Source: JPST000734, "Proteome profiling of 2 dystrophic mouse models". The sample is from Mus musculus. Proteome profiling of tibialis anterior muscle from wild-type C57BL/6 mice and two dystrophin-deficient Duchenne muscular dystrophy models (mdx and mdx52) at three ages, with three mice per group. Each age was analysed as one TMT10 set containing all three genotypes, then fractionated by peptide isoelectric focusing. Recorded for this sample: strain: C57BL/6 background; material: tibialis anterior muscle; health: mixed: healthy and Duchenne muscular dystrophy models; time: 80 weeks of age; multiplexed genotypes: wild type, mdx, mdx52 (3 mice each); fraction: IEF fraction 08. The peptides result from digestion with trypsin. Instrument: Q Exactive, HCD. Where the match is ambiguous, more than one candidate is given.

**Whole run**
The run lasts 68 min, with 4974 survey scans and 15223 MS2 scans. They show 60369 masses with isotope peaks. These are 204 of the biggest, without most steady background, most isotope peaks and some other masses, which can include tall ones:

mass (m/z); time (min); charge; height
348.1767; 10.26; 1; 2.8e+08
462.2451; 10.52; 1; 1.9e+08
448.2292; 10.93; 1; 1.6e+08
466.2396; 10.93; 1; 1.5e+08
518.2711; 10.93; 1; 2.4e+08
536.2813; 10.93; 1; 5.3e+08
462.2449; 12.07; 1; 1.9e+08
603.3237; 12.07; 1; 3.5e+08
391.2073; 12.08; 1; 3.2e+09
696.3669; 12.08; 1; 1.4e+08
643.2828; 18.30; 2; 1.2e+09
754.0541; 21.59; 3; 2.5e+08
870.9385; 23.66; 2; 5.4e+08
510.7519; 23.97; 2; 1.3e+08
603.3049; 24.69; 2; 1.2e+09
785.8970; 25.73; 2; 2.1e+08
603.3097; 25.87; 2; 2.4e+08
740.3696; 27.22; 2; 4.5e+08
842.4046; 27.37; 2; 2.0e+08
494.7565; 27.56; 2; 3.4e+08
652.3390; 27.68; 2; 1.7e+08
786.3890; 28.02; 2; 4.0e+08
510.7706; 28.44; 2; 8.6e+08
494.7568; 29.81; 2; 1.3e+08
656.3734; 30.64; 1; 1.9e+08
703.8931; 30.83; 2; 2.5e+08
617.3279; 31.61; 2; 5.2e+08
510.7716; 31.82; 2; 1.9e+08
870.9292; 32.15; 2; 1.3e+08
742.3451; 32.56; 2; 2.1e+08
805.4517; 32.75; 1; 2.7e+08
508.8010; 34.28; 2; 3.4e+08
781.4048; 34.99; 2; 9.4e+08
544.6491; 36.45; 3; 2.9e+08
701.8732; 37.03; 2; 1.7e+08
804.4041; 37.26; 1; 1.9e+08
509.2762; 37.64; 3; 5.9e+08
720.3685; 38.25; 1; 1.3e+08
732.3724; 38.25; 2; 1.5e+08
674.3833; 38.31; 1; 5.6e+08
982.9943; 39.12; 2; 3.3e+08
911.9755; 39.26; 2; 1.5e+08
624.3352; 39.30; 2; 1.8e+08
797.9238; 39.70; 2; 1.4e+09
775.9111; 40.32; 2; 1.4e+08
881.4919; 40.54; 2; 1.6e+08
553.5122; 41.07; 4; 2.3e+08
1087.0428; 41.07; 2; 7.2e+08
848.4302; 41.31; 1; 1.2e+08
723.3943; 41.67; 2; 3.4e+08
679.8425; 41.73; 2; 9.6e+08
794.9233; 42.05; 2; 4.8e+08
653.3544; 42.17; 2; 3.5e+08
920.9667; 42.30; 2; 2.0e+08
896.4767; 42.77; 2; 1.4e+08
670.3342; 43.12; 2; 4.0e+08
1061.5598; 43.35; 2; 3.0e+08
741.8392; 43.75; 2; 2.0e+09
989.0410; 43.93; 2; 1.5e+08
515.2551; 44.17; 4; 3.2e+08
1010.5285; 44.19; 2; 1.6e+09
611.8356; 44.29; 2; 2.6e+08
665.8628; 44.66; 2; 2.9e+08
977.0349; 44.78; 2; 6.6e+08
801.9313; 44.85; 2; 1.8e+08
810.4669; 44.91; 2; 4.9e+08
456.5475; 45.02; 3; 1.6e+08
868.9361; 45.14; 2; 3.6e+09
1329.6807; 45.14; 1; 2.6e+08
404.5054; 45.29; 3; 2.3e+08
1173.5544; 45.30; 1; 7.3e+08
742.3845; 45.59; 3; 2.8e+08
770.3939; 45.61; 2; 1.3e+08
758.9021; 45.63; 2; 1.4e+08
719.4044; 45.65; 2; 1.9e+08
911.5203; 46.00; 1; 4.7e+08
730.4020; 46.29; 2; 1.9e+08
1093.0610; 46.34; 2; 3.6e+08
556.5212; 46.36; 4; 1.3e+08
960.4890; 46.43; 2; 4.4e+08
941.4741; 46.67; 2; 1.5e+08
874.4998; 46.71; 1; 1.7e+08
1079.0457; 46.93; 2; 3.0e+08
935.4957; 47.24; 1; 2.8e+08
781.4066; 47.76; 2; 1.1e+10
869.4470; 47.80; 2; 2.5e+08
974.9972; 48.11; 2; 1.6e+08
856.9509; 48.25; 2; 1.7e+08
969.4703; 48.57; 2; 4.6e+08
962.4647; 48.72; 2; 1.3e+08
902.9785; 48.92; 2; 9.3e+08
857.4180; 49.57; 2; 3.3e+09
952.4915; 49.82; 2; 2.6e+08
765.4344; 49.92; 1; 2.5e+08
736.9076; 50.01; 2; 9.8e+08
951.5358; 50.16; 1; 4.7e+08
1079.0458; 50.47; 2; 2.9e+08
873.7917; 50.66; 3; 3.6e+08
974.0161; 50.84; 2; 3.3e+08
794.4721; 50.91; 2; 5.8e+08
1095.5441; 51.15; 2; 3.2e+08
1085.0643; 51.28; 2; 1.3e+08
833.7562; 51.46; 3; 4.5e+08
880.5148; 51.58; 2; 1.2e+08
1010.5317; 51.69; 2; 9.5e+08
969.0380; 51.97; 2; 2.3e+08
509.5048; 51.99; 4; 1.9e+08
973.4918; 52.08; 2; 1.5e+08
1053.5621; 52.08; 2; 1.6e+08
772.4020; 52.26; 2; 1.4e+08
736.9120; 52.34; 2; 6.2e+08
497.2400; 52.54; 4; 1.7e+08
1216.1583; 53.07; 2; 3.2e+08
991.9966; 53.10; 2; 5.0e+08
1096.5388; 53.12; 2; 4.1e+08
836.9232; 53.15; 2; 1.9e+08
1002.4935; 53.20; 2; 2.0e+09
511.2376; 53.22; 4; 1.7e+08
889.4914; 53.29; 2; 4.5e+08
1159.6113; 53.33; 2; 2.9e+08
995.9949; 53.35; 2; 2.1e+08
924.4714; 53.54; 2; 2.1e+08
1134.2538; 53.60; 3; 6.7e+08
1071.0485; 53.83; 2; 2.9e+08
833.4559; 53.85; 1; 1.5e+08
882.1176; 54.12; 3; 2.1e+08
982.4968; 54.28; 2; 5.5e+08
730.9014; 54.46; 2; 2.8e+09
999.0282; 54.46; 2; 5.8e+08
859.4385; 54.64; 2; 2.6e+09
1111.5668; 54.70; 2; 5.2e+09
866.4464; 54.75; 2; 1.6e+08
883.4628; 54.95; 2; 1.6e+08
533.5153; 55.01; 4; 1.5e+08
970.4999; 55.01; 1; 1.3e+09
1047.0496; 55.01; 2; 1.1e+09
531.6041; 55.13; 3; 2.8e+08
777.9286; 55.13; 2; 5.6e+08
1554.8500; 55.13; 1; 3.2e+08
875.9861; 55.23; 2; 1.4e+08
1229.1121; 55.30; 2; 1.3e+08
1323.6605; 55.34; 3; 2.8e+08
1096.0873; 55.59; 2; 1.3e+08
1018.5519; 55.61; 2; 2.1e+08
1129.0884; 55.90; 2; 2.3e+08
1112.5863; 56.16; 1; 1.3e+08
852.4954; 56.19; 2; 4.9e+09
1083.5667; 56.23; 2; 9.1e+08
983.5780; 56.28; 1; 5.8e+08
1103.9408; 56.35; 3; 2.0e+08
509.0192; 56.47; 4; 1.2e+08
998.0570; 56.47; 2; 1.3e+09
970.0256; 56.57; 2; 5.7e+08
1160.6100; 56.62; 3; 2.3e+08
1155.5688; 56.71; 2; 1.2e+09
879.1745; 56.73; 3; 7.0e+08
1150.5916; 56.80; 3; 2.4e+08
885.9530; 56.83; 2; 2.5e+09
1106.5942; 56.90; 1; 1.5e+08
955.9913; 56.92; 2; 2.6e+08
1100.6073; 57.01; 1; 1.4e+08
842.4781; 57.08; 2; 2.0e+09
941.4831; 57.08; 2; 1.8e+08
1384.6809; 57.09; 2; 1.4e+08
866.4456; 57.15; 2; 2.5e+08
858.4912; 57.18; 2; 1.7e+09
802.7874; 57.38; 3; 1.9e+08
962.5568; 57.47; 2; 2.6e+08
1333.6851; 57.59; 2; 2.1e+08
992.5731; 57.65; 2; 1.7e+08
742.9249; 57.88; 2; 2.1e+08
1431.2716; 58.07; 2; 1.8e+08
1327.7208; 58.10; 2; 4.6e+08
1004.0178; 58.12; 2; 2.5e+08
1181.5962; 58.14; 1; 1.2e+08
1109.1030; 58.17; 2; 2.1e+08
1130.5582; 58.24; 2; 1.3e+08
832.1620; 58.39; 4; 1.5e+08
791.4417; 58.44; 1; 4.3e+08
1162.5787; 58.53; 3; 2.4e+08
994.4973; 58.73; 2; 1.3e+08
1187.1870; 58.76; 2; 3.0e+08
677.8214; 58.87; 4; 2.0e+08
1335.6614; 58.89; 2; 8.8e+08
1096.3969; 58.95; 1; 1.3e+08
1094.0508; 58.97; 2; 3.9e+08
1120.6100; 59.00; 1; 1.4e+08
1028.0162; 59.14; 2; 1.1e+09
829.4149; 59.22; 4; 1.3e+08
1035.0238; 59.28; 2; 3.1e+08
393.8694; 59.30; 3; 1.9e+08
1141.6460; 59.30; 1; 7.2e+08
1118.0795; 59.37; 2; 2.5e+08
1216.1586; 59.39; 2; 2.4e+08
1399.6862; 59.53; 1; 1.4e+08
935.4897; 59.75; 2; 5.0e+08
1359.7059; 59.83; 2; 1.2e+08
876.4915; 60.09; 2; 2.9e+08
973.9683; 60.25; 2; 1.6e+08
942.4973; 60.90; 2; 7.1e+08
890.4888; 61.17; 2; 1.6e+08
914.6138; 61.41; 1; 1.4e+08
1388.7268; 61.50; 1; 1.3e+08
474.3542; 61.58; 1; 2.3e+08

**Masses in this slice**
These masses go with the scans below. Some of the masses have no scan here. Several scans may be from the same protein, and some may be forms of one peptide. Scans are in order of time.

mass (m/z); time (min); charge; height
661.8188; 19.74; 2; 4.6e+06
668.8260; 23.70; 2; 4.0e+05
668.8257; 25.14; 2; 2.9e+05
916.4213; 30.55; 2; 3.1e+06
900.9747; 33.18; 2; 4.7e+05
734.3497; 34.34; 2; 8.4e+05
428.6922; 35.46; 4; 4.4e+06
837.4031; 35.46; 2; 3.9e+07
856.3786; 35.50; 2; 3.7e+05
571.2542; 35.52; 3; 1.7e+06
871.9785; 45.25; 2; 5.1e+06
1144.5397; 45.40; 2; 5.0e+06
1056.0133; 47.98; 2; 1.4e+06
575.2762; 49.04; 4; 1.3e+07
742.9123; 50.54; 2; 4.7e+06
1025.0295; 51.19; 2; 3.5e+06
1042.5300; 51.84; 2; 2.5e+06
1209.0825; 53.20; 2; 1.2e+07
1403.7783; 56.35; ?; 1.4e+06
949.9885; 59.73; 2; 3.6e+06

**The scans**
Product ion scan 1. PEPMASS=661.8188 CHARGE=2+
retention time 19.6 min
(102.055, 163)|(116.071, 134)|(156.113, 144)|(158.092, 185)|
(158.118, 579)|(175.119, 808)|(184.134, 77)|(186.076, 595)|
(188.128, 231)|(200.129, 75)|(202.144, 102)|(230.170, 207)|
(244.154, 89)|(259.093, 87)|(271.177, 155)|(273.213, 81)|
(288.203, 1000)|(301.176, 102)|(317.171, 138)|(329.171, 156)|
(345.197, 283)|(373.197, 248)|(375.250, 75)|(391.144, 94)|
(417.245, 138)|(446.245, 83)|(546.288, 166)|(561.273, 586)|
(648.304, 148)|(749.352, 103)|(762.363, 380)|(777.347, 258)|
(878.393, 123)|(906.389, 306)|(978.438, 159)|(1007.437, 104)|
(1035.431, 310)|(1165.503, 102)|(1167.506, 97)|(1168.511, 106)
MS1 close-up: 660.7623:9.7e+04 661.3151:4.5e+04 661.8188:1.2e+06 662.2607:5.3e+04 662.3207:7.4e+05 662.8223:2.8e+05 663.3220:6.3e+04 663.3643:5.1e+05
Possible sequences:
1. [TMT6plex]-DTDSEEEIR - high, 99%
Assignments:
102.055: immonium E
158.092: y1-NH3
175.119: y1
230.170: whole tag
259.093: int. EE
271.177: y2-NH3
288.203: y2
345.197: b1
417.245: y3
446.245: b2
546.288: y4
561.273: b3
648.304: b4
749.352: a5
762.363: y6
777.347: b5
878.393: a6
906.389: b6
978.438: y8
1007.437: a7
1035.431: b7

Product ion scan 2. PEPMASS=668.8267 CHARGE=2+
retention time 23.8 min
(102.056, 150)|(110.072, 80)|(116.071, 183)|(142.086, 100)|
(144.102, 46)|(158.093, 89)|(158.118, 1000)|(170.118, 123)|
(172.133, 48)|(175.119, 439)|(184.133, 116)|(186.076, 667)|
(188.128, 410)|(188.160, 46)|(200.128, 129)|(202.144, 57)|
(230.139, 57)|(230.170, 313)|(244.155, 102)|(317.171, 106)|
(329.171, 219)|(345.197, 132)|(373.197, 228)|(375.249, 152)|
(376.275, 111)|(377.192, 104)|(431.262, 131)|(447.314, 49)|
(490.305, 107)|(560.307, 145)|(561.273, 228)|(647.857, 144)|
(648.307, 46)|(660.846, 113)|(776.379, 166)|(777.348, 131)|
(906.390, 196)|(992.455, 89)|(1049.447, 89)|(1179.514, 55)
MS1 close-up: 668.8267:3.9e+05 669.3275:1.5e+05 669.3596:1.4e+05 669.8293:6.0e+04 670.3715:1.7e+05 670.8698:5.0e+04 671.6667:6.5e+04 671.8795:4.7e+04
Relative to scan 1, this peptide measures about 14.02 Da heavier. Shared peaks include scan 1's b1, b3, b4, b5, b6 and y1. Shifted by that mass: scan 1's b7 to 1049.447, y3 to 431.262, y4 to 560.307, y6 to 776.379, y8 to 992.455.
Possible sequences:
1. [TMT6plex]-DTDSEEE[Methyl]IR - fairly high, 90%
Assignments:
102.056: immonium E
158.093: y1-NH3
175.119: y1
230.170: whole tag
345.197: b1
431.262: y3
560.307: y4
561.273: b3
648.307: b4
776.379: y6
777.348: b5
906.390: b6
992.455: y8
1049.447: b7

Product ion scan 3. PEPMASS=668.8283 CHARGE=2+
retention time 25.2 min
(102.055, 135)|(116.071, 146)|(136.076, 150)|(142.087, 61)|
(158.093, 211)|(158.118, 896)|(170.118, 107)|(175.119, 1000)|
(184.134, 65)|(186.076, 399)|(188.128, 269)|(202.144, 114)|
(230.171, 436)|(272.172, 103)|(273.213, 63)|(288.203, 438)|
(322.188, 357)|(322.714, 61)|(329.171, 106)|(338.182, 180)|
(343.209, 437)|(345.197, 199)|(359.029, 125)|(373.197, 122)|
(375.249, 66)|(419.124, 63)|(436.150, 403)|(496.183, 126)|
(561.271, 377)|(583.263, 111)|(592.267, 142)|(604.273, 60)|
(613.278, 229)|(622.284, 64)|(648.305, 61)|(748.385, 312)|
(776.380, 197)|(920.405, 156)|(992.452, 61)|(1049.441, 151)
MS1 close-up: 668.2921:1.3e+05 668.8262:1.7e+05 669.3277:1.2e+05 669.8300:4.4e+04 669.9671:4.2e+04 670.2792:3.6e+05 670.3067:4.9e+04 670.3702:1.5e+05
Possible sequences:
1. [TMT6plex]-DTDSE[Methyl]EEIR - low, 45%
2. [TMT6plex]-DTDSEE[Methyl]EIR - low, 45%
Assignments, assuming the first:
102.055: immonium E
158.093: y1-NH3
175.119: y1
230.171: whole tag
288.203: y2
345.197: b1
561.271: b3
648.305: b4
776.380: y6
920.405: b6
992.452: y8
1049.441: b7

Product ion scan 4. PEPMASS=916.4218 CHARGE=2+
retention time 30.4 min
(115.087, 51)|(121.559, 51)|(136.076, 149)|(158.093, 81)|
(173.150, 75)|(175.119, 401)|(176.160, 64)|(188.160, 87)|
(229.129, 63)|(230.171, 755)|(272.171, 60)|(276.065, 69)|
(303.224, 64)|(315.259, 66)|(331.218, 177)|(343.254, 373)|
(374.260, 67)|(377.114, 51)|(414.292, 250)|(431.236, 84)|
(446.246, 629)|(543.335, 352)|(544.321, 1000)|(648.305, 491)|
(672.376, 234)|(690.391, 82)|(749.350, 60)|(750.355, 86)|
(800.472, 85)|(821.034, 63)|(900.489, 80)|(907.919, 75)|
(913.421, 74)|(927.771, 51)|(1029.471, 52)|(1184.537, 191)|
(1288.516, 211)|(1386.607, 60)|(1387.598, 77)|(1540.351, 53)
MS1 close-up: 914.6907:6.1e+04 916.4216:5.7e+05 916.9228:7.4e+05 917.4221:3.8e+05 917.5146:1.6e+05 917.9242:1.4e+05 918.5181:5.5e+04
Possible sequences:
1. [TMT6plex]-TDSDTYTC[Carbamidomethyl]DIGQAR - high, 99%
Assignments:
136.076: immonium Y
158.093: y1-NH3
175.119: y1
229.129: y2-NH3
230.171: whole tag
276.065: int. C[Carbamidomethyl]D
303.224: a1
331.218: b1
377.114: int. TC[Carbamidomethyl]D
431.236: y4
446.246: b2
544.321: y5
648.305: b4
749.350: b5
1184.537: y10
1288.516: b9
1386.607: y12
1387.598: y12 iso1

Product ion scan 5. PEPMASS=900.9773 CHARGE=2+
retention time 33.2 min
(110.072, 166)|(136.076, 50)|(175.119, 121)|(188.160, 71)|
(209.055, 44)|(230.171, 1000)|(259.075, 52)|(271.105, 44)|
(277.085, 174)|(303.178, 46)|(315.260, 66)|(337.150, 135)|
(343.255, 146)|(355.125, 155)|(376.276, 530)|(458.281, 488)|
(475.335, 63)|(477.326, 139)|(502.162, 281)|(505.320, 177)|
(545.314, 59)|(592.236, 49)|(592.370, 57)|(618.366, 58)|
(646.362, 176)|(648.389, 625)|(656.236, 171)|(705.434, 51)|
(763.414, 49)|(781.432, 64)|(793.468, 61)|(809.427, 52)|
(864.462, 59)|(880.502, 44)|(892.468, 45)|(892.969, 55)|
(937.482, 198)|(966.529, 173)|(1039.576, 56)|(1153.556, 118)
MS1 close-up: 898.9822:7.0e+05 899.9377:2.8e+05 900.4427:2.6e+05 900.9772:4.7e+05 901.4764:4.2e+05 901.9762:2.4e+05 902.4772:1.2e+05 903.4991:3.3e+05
Possible sequences:
1. [TMT6plex]-LDSTYQTN[Deamidated]GNTK[TMT6plex] - high, 99%
Assignments:
136.076: immonium Y
230.171: whole tag
315.260: a1
343.255: b1
376.276: y1
458.281: b2
477.326: y2
545.314: b3
618.366: a4
646.362: b4
648.389: y4
763.414: y5
781.432: a5
809.427: b5
864.462: y6
892.468: parent-NH3²⁺
892.969: parent-NH3²⁺ iso1
937.482: b6
1153.556: b8

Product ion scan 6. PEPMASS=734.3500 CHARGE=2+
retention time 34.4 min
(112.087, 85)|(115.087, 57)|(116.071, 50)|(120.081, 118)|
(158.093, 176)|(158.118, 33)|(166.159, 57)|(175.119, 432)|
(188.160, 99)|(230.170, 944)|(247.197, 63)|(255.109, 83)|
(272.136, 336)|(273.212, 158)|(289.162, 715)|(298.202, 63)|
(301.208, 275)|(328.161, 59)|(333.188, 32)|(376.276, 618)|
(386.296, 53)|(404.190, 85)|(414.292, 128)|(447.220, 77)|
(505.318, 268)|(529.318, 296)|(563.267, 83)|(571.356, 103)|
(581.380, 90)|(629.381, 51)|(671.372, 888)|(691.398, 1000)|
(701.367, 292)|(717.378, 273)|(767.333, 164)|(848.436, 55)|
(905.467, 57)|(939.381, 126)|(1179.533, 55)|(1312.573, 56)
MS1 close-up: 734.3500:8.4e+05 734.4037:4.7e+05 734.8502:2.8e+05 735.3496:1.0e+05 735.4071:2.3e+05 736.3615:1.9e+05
Possible sequences:
1. [TMT6plex]-ALDGDFSEDNR - high, 99%
Assignments:
112.087: immonium R-NH3
120.081: immonium F
158.093: y1-NH3
175.119: y1
230.170: whole tag
272.136: y2-NH3
273.212: a1
289.162: y2
301.208: b1
386.296: a2
404.190: y3
414.292: b2
529.318: b3
701.367: b5
767.333: y6
848.436: b6
939.381: y8
1179.533: b9

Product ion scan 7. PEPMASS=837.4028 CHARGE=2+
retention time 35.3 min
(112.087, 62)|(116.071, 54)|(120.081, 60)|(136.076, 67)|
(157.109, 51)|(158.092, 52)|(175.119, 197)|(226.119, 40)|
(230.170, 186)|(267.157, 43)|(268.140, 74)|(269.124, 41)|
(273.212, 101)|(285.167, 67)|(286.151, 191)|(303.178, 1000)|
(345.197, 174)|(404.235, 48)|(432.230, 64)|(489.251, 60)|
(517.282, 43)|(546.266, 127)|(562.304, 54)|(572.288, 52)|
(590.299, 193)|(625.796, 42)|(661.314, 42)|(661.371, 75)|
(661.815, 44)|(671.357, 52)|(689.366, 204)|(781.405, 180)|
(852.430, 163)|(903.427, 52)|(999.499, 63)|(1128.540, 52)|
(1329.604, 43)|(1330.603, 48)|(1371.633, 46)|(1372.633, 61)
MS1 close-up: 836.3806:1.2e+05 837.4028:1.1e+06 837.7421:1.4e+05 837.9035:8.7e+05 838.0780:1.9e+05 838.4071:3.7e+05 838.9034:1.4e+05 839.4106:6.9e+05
Possible sequences:
1. [TMT6plex]-DSGTVYFEAGDQR - high, 99%
Assignments:
112.087: immonium R-NH3
120.081: immonium F
136.076: immonium Y
157.109: y1-H2O
158.092: y1-NH3
175.119: y1
230.170: whole tag
285.167: y2-H2O
286.151: y2-NH3
303.178: y2
345.197: b1
404.235: a2
432.230: b2
489.251: b3
546.266: y5
562.304: a4
572.288: b4-H2O
590.299: b4
661.371: a5
671.357: b5-H2O
689.366: b5
852.430: b6
999.499: b7
1128.540: b8
1329.604: y12
1330.603: y12 iso1
1371.633: b11
1372.633: b11 iso1

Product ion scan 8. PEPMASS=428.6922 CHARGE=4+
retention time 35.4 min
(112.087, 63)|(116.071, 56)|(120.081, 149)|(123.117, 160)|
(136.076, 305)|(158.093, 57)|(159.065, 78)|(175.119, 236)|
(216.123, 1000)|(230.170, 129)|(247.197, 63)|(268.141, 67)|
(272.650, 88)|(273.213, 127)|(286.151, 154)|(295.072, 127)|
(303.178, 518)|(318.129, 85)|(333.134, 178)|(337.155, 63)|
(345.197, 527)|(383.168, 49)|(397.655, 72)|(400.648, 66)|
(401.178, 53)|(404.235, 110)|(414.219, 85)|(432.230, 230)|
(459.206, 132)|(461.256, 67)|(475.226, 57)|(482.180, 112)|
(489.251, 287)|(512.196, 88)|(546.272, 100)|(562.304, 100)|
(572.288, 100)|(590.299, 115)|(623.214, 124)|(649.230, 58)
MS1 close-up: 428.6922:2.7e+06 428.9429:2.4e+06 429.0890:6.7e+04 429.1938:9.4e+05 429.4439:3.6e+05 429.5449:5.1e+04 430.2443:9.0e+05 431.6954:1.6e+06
Against scan 7, this peptide measures about 37.95 Da heavier. Recurring here: scan 7's b1, b2, b3, b4, y1 and y2.
Possible sequences:
1. [TMT6plex]-DSGTVYFEAGDQR with a calcium ion in place of two protons (+37.947 Da) (unlocalised) - fairly high, 90%
Assignments:
112.087: immonium R-NH3
120.081: immonium F
136.076: immonium Y
158.093: y1-NH3
175.119: y1
230.170: whole tag
286.151: y2-NH3
303.178: y2
345.197: b1
401.178: y3-NH3
404.235: a2
414.219: b2-H2O
432.230: b2
461.256: a3
475.226: y4
489.251: b3
512.196: y8²⁺
562.304: a4
572.288: b4-H2O
590.299: b4

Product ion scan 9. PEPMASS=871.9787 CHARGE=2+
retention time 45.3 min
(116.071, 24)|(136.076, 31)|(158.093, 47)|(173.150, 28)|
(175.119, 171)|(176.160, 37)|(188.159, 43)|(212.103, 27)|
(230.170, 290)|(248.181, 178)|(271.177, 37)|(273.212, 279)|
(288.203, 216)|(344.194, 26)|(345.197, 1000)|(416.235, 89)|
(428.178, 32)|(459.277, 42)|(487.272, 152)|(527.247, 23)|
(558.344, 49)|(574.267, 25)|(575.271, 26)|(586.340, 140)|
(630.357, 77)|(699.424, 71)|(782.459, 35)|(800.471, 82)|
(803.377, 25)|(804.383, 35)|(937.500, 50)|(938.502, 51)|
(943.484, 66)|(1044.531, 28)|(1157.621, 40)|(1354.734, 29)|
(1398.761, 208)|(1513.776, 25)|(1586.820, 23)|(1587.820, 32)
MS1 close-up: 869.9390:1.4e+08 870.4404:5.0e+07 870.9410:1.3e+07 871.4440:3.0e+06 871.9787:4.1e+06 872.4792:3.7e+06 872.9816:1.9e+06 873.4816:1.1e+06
Possible sequences:
1. [TMT6plex]-N[Deamidated]AAVLTPSENVEIR - high, 99%
Assignments:
158.093: y1-NH3
175.119: y1
230.170: whole tag
271.177: y2-NH3
288.203: y2
345.197: b1
416.235: b2
428.178: int. PSEN
459.277: a3
487.272: b3
527.247: int. PSENV
558.344: a4
586.340: b4
630.357: y5
699.424: b5
782.459: b6-H2O
800.471: b6
943.484: y8
1044.531: y9
1157.621: y10
1398.761: y13

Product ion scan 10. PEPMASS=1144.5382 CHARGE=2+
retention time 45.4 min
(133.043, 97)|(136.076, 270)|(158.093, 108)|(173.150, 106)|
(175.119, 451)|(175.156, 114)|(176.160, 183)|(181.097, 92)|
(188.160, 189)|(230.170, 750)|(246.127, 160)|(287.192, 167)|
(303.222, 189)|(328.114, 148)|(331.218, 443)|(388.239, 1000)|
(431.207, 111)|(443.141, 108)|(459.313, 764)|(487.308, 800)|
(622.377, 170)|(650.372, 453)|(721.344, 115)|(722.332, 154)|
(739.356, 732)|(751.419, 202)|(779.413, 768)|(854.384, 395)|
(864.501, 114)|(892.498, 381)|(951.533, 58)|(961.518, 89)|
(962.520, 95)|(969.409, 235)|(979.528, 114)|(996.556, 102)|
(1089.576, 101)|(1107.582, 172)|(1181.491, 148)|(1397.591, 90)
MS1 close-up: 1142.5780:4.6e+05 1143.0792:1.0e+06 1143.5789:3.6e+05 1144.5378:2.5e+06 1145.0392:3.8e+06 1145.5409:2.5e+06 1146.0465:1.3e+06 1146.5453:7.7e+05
Possible sequences:
1. [TMT6plex]-TGVYELSQPDDDQYC[Carbamidomethyl]LR - high, 99%
Assignments:
133.043: immonium C(cam)
136.076: immonium Y
158.093: y1-NH3
175.119: y1
230.170: whole tag
303.222: a1
328.114: int. PDD
331.218: b1
388.239: b2
431.207: y3-NH3
443.141: int. PDDD
459.313: a3
487.308: b3
622.377: a4
650.372: b4
722.332: y5-NH3
739.356: y5
751.419: a5
779.413: b5
854.384: y6
864.501: a6
892.498: b6
951.533: a7
961.518: b7-H2O
962.520: b7-H2O iso1
969.409: y7
979.528: b7
1089.576: b8-H2O
1107.582: b8
1181.491: y9

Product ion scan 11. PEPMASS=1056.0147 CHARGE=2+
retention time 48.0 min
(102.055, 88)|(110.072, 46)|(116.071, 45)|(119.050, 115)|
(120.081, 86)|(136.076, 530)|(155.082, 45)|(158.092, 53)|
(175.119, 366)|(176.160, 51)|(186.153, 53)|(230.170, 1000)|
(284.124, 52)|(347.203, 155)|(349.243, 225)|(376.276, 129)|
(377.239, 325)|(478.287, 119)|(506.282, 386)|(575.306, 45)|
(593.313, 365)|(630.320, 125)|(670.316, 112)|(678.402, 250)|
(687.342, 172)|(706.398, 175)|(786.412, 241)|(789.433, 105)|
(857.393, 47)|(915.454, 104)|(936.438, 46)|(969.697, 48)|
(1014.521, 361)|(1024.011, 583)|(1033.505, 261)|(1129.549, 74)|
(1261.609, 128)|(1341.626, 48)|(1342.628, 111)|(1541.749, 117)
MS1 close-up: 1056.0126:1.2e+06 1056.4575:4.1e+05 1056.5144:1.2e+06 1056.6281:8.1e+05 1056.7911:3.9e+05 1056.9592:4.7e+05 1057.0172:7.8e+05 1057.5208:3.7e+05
Possible sequences:
1. [TMT6plex]-FESIM[Oxidation]EDVEVGPGETAR - high, 99%
Assignments:
102.055: immonium E
120.081: immonium F
155.082: int. GP
158.092: y1-NH3
175.119: y1
230.170: whole tag
284.124: int. PGE
347.203: y3
349.243: a1
377.239: b1
478.287: a2
506.282: b2
575.306: b3-H2O
593.313: b3
630.320: y6
670.316: y7-NH3
678.402: a4
687.342: y7
706.398: b4
786.412: y8
789.433: b5-CH4SO
915.454: y9
1014.521: y10
1024.011: parent-CH4SO²⁺
1033.505: b7-CH4SO
1129.549: y11
1261.609: b9-CH4SO
1341.626: y13-CH4SO
1541.749: y15-CH4SO

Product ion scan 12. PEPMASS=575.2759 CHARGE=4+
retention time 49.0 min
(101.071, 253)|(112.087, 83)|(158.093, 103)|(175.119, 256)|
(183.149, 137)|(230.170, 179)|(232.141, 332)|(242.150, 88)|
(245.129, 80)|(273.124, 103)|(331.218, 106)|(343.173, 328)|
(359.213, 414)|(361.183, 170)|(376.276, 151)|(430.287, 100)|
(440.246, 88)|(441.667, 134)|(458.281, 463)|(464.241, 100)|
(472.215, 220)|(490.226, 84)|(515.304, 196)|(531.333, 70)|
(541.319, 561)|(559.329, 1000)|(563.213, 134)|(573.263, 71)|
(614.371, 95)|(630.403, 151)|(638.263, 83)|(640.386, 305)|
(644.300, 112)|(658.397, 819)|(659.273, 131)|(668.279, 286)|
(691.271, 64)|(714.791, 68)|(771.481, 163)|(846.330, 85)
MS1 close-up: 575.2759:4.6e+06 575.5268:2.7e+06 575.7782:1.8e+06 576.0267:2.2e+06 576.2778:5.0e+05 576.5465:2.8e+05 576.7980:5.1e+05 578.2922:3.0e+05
Possible sequences:
1. [TMT6plex]-EVTVIQPLQDAEAM[Oxidation]EEGR, carrying a calcium ion in place of two protons (+37.947 Da) at an undetermined site - fairly high, 85%
Assignments:
101.071: immonium Q
112.087: immonium R-NH3
158.093: y1-NH3
175.119: y1
230.170: whole tag
232.141: y2
242.150: int. IQ
331.218: a1
343.173: y3-H2O
359.213: b1
361.183: y3
430.287: a2
458.281: b2
472.215: y4-H2O
490.226: y4
531.333: a3
541.319: b3-H2O
559.329: b3
573.263: y5-CH4SO
630.403: a4
640.386: b4-H2O
644.300: y6-CH4SO
658.397: b4
691.271: y6-NH3
771.481: b5

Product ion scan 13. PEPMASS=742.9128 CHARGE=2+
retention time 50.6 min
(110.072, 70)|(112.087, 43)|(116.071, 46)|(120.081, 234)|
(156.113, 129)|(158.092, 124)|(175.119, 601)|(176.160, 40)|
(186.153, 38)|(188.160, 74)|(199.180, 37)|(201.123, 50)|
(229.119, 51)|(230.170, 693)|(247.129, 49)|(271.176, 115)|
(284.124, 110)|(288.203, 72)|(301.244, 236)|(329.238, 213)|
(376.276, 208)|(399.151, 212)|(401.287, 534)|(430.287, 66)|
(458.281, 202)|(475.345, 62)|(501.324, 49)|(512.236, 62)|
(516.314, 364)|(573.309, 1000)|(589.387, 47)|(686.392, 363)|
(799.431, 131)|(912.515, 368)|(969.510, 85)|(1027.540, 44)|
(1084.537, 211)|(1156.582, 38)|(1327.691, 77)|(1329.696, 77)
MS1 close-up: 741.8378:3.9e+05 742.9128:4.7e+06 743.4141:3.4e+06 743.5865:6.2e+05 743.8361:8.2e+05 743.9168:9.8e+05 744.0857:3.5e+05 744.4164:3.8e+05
Possible sequences:
1. [TMT6plex]-VEDLPADDILR - high, 99%
Assignments:
112.087: immonium R-NH3
158.092: y1-NH3
175.119: y1
201.123: int. DL-CO
229.119: int. DL
230.170: whole tag
271.176: y2-NH3
284.124: int. PAD
288.203: y2
301.244: a1
329.238: b1
399.151: int. PADD
401.287: y3
430.287: a2
458.281: b2
512.236: int. PADDI
516.314: y4
573.309: b3
686.392: b4
799.431: y7
912.515: y8
969.510: b7
1027.540: y9
1084.537: b8
1156.582: y10

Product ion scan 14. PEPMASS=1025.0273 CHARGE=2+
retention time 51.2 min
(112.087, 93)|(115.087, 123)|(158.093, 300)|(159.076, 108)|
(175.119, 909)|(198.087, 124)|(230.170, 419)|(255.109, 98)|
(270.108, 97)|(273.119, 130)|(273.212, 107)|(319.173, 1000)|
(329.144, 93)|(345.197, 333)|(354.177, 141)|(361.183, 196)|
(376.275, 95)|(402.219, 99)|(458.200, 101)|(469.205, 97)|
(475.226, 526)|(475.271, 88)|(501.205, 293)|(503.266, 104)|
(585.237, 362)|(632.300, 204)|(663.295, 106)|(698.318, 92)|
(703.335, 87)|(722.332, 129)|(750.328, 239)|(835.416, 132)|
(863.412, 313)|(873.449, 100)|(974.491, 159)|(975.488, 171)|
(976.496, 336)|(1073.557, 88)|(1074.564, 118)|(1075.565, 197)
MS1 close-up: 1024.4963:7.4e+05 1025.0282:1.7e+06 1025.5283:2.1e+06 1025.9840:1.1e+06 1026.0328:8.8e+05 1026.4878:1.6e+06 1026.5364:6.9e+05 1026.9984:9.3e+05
Possible sequences:
1. [TMT6plex]-DGTC[Carbamidomethyl]SLLVTGLAPTDSGR - high, 99%
Assignments:
112.087: immonium R-NH3
158.093: y1-NH3
159.076: int. GT
175.119: y1
230.170: whole tag
319.173: y3
345.197: b1
402.219: b2
475.271: a3
503.266: b3
632.300: y6
663.295: b4
703.335: y7
722.332: a5
750.328: b5
835.416: a6
863.412: b6
873.449: y9
974.491: y10
975.488: y10 iso1
976.496: b7
1073.557: y11
1074.564: y11 iso1
1075.565: b8

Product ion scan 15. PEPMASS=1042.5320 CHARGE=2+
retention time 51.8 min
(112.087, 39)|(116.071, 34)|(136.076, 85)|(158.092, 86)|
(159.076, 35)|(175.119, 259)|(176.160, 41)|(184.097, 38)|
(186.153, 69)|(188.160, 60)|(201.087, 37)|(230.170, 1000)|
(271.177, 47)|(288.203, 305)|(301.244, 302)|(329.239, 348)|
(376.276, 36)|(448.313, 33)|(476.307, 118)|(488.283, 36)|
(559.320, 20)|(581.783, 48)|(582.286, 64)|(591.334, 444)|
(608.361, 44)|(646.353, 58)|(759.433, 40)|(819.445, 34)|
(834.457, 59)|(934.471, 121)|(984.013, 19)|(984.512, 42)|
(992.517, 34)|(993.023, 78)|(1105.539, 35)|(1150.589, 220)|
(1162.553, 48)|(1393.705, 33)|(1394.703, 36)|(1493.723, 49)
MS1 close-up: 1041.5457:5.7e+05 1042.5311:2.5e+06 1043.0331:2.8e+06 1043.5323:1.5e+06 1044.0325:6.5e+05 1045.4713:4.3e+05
Possible sequences:
1. [TMT6plex]-VFDK[Succinyl]DGNGYISAAELR - fairly high, 90%
Assignments:
112.087: immonium R-NH3
136.076: immonium Y
158.092: y1-NH3
159.076: int. SA
175.119: y1
201.087: int. AE
230.170: whole tag
271.177: y2-NH3
288.203: y2
301.244: a1
329.239: b1
448.313: a2
476.307: b2
488.283: y4
559.320: y5
581.783: b8²⁺
582.286: b8²⁺ iso1
591.334: b3
646.353: y6
759.433: y7
819.445: b4
934.471: b5
1105.539: b7
1150.589: y11
1162.553: b8
1493.723: y13

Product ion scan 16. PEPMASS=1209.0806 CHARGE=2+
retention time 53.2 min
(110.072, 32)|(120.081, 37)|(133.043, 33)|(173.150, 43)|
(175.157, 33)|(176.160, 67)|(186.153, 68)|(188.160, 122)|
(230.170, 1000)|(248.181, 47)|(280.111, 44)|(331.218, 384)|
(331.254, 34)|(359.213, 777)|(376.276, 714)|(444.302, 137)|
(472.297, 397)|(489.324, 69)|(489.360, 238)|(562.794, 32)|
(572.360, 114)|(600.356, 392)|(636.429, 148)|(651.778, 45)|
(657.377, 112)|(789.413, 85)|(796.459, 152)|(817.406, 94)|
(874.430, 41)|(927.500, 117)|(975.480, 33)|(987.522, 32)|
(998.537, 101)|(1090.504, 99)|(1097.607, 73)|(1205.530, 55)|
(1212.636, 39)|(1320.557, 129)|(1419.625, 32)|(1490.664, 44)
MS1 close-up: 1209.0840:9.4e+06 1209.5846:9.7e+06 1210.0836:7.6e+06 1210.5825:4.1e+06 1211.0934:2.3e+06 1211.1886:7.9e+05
Possible sequences:
1. [TMT6plex]-ELQGC[Carbamidomethyl]GTDDDVAMC[Carbamidomethyl]FIK[TMT6plex] - high, 99%
Assignments:
120.081: immonium F
133.043: immonium C(cam)
230.170: whole tag
331.218: a1
359.213: b1
376.276: y1
444.302: a2
472.297: b2
489.360: y2
572.360: a3
600.356: b3
636.429: y3
657.377: b4
789.413: a5
796.459: y4
817.406: b5
874.430: b6
927.500: y5
975.480: b7
998.537: y6
1090.504: b8
1097.607: y7
1205.530: b9
1212.636: y8
1320.557: b10
1419.625: b11
1490.664: b12

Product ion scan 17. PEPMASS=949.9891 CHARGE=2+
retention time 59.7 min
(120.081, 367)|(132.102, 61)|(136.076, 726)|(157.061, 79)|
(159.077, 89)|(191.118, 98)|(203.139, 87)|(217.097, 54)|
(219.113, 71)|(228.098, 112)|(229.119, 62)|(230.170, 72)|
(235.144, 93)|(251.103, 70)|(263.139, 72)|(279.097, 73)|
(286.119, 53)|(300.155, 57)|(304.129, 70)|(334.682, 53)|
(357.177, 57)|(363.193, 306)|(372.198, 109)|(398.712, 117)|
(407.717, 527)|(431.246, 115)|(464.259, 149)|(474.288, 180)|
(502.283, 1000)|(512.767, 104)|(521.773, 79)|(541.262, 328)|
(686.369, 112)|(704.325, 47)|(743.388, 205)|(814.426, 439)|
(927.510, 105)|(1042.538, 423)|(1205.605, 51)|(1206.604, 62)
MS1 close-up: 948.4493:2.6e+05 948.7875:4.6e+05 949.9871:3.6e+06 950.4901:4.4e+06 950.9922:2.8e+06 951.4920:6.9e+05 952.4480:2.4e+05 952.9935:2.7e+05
Possible sequences:
1. [TMT6plex]-GSGAPSGALDYVAFSSAL - high, 99%
Assignments:
120.081: immonium F
132.102: y1
136.076: immonium Y
159.077: int. SA
191.118: int. AF-CO
203.139: y2
219.113: int. AF
229.119: int. LD
230.170: whole tag
235.144: int. YV-CO
251.103: int. DY-CO
263.139: int. YV
279.097: int. DY
300.155: int. ALD
357.177: int. GALD
431.246: b3
474.288: a4
502.283: b4
541.262: int. PSGALD
686.369: b6
743.388: b7
814.426: b8
927.510: b9
1042.538: b10
1205.605: b11
1206.604: b11 iso1

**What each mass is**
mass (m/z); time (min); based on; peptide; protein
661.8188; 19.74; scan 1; [TMT6plex]-DTDSEEEIR; Calm1 (or a close relative)
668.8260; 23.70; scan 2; [TMT6plex]-DTDSEEE[Methyl]IR; Calm1 (or a close relative)
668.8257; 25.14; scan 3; [TMT6plex]-DTDSE[Methyl]EEIR (site uncertain); Calm1 (or a close relative)
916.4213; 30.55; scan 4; [TMT6plex]-TDSDTYTC[Carbamidomethyl]DIGQAR; Obscn
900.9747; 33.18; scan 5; [TMT6plex]-LDSTYQTN[Deamidated]GNTK[TMT6plex]; Tor1aip1
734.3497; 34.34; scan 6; [TMT6plex]-ALDGDFSEDNR; Tln2
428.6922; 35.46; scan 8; [TMT6plex]-DSGTVYFEAGDQR with a calcium ion in place of two protons (+37.947 Da) (unlocalised); Obscn
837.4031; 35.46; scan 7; [TMT6plex]-DSGTVYFEAGDQR; Obscn
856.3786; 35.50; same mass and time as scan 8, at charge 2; [TMT6plex]-DSGTVYFEAGDQR plus a calcium ion in place of two protons (+37.947 Da), site not determined; Obscn
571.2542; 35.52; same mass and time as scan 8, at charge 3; [TMT6plex]-DSGTVYFEAGDQR plus a calcium ion in place of two protons (+37.947 Da), site not determined; Obscn
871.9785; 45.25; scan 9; [TMT6plex]-N[Deamidated]AAVLTPSENVEIR; Obscn
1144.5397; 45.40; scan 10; [TMT6plex]-TGVYELSQPDDDQYC[Carbamidomethyl]LR; Speg
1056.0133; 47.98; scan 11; [TMT6plex]-FESIM[Oxidation]EDVEVGPGETAR; Speg
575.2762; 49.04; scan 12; [TMT6plex]-EVTVIQPLQDAEAM[Oxidation]EEGR + a calcium ion in place of two protons (+37.947 Da) (site open); Obscn
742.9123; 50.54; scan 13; [TMT6plex]-VEDLPADDILR; Dysf
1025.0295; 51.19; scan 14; [TMT6plex]-DGTC[Carbamidomethyl]SLLVTGLAPTDSGR; Obscn
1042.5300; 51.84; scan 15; [TMT6plex]-VFDK[Succinyl]DGNGYISAAELR; Calm1
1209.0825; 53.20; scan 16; [TMT6plex]-ELQGC[Carbamidomethyl]GTDDDVAMC[Carbamidomethyl]FIK[TMT6plex]; Obscn
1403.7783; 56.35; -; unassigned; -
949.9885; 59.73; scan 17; [TMT6plex]-GSGAPSGALDYVAFSSAL; Actn3

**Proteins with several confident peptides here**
- Scans 1, 2, 3 and 15: 2 peptides of Calmodulin-1 (Calm1, P0DP26). These scans cover residues 79-87 and 92-107 of its 149 residues. 1 of the peptides could also come from a close relative.
- Scans 4, 7, 8, 9, 12, 14 and 16: 6 peptides of Obscurin (Obscn, A2AAJ9). These scans cover residues 2456-2469, 2989-3006, 3412-3425, 3504-3516, 5900-5917 and 6706-6722 of its 8886 residues.
- Scans 10 and 11: 2 peptides of Striated muscle-specific serine/threonine-protein kinase (Speg, Q62407). These scans cover residues 1439-1455 and 1492-1508 of its 3262 residues.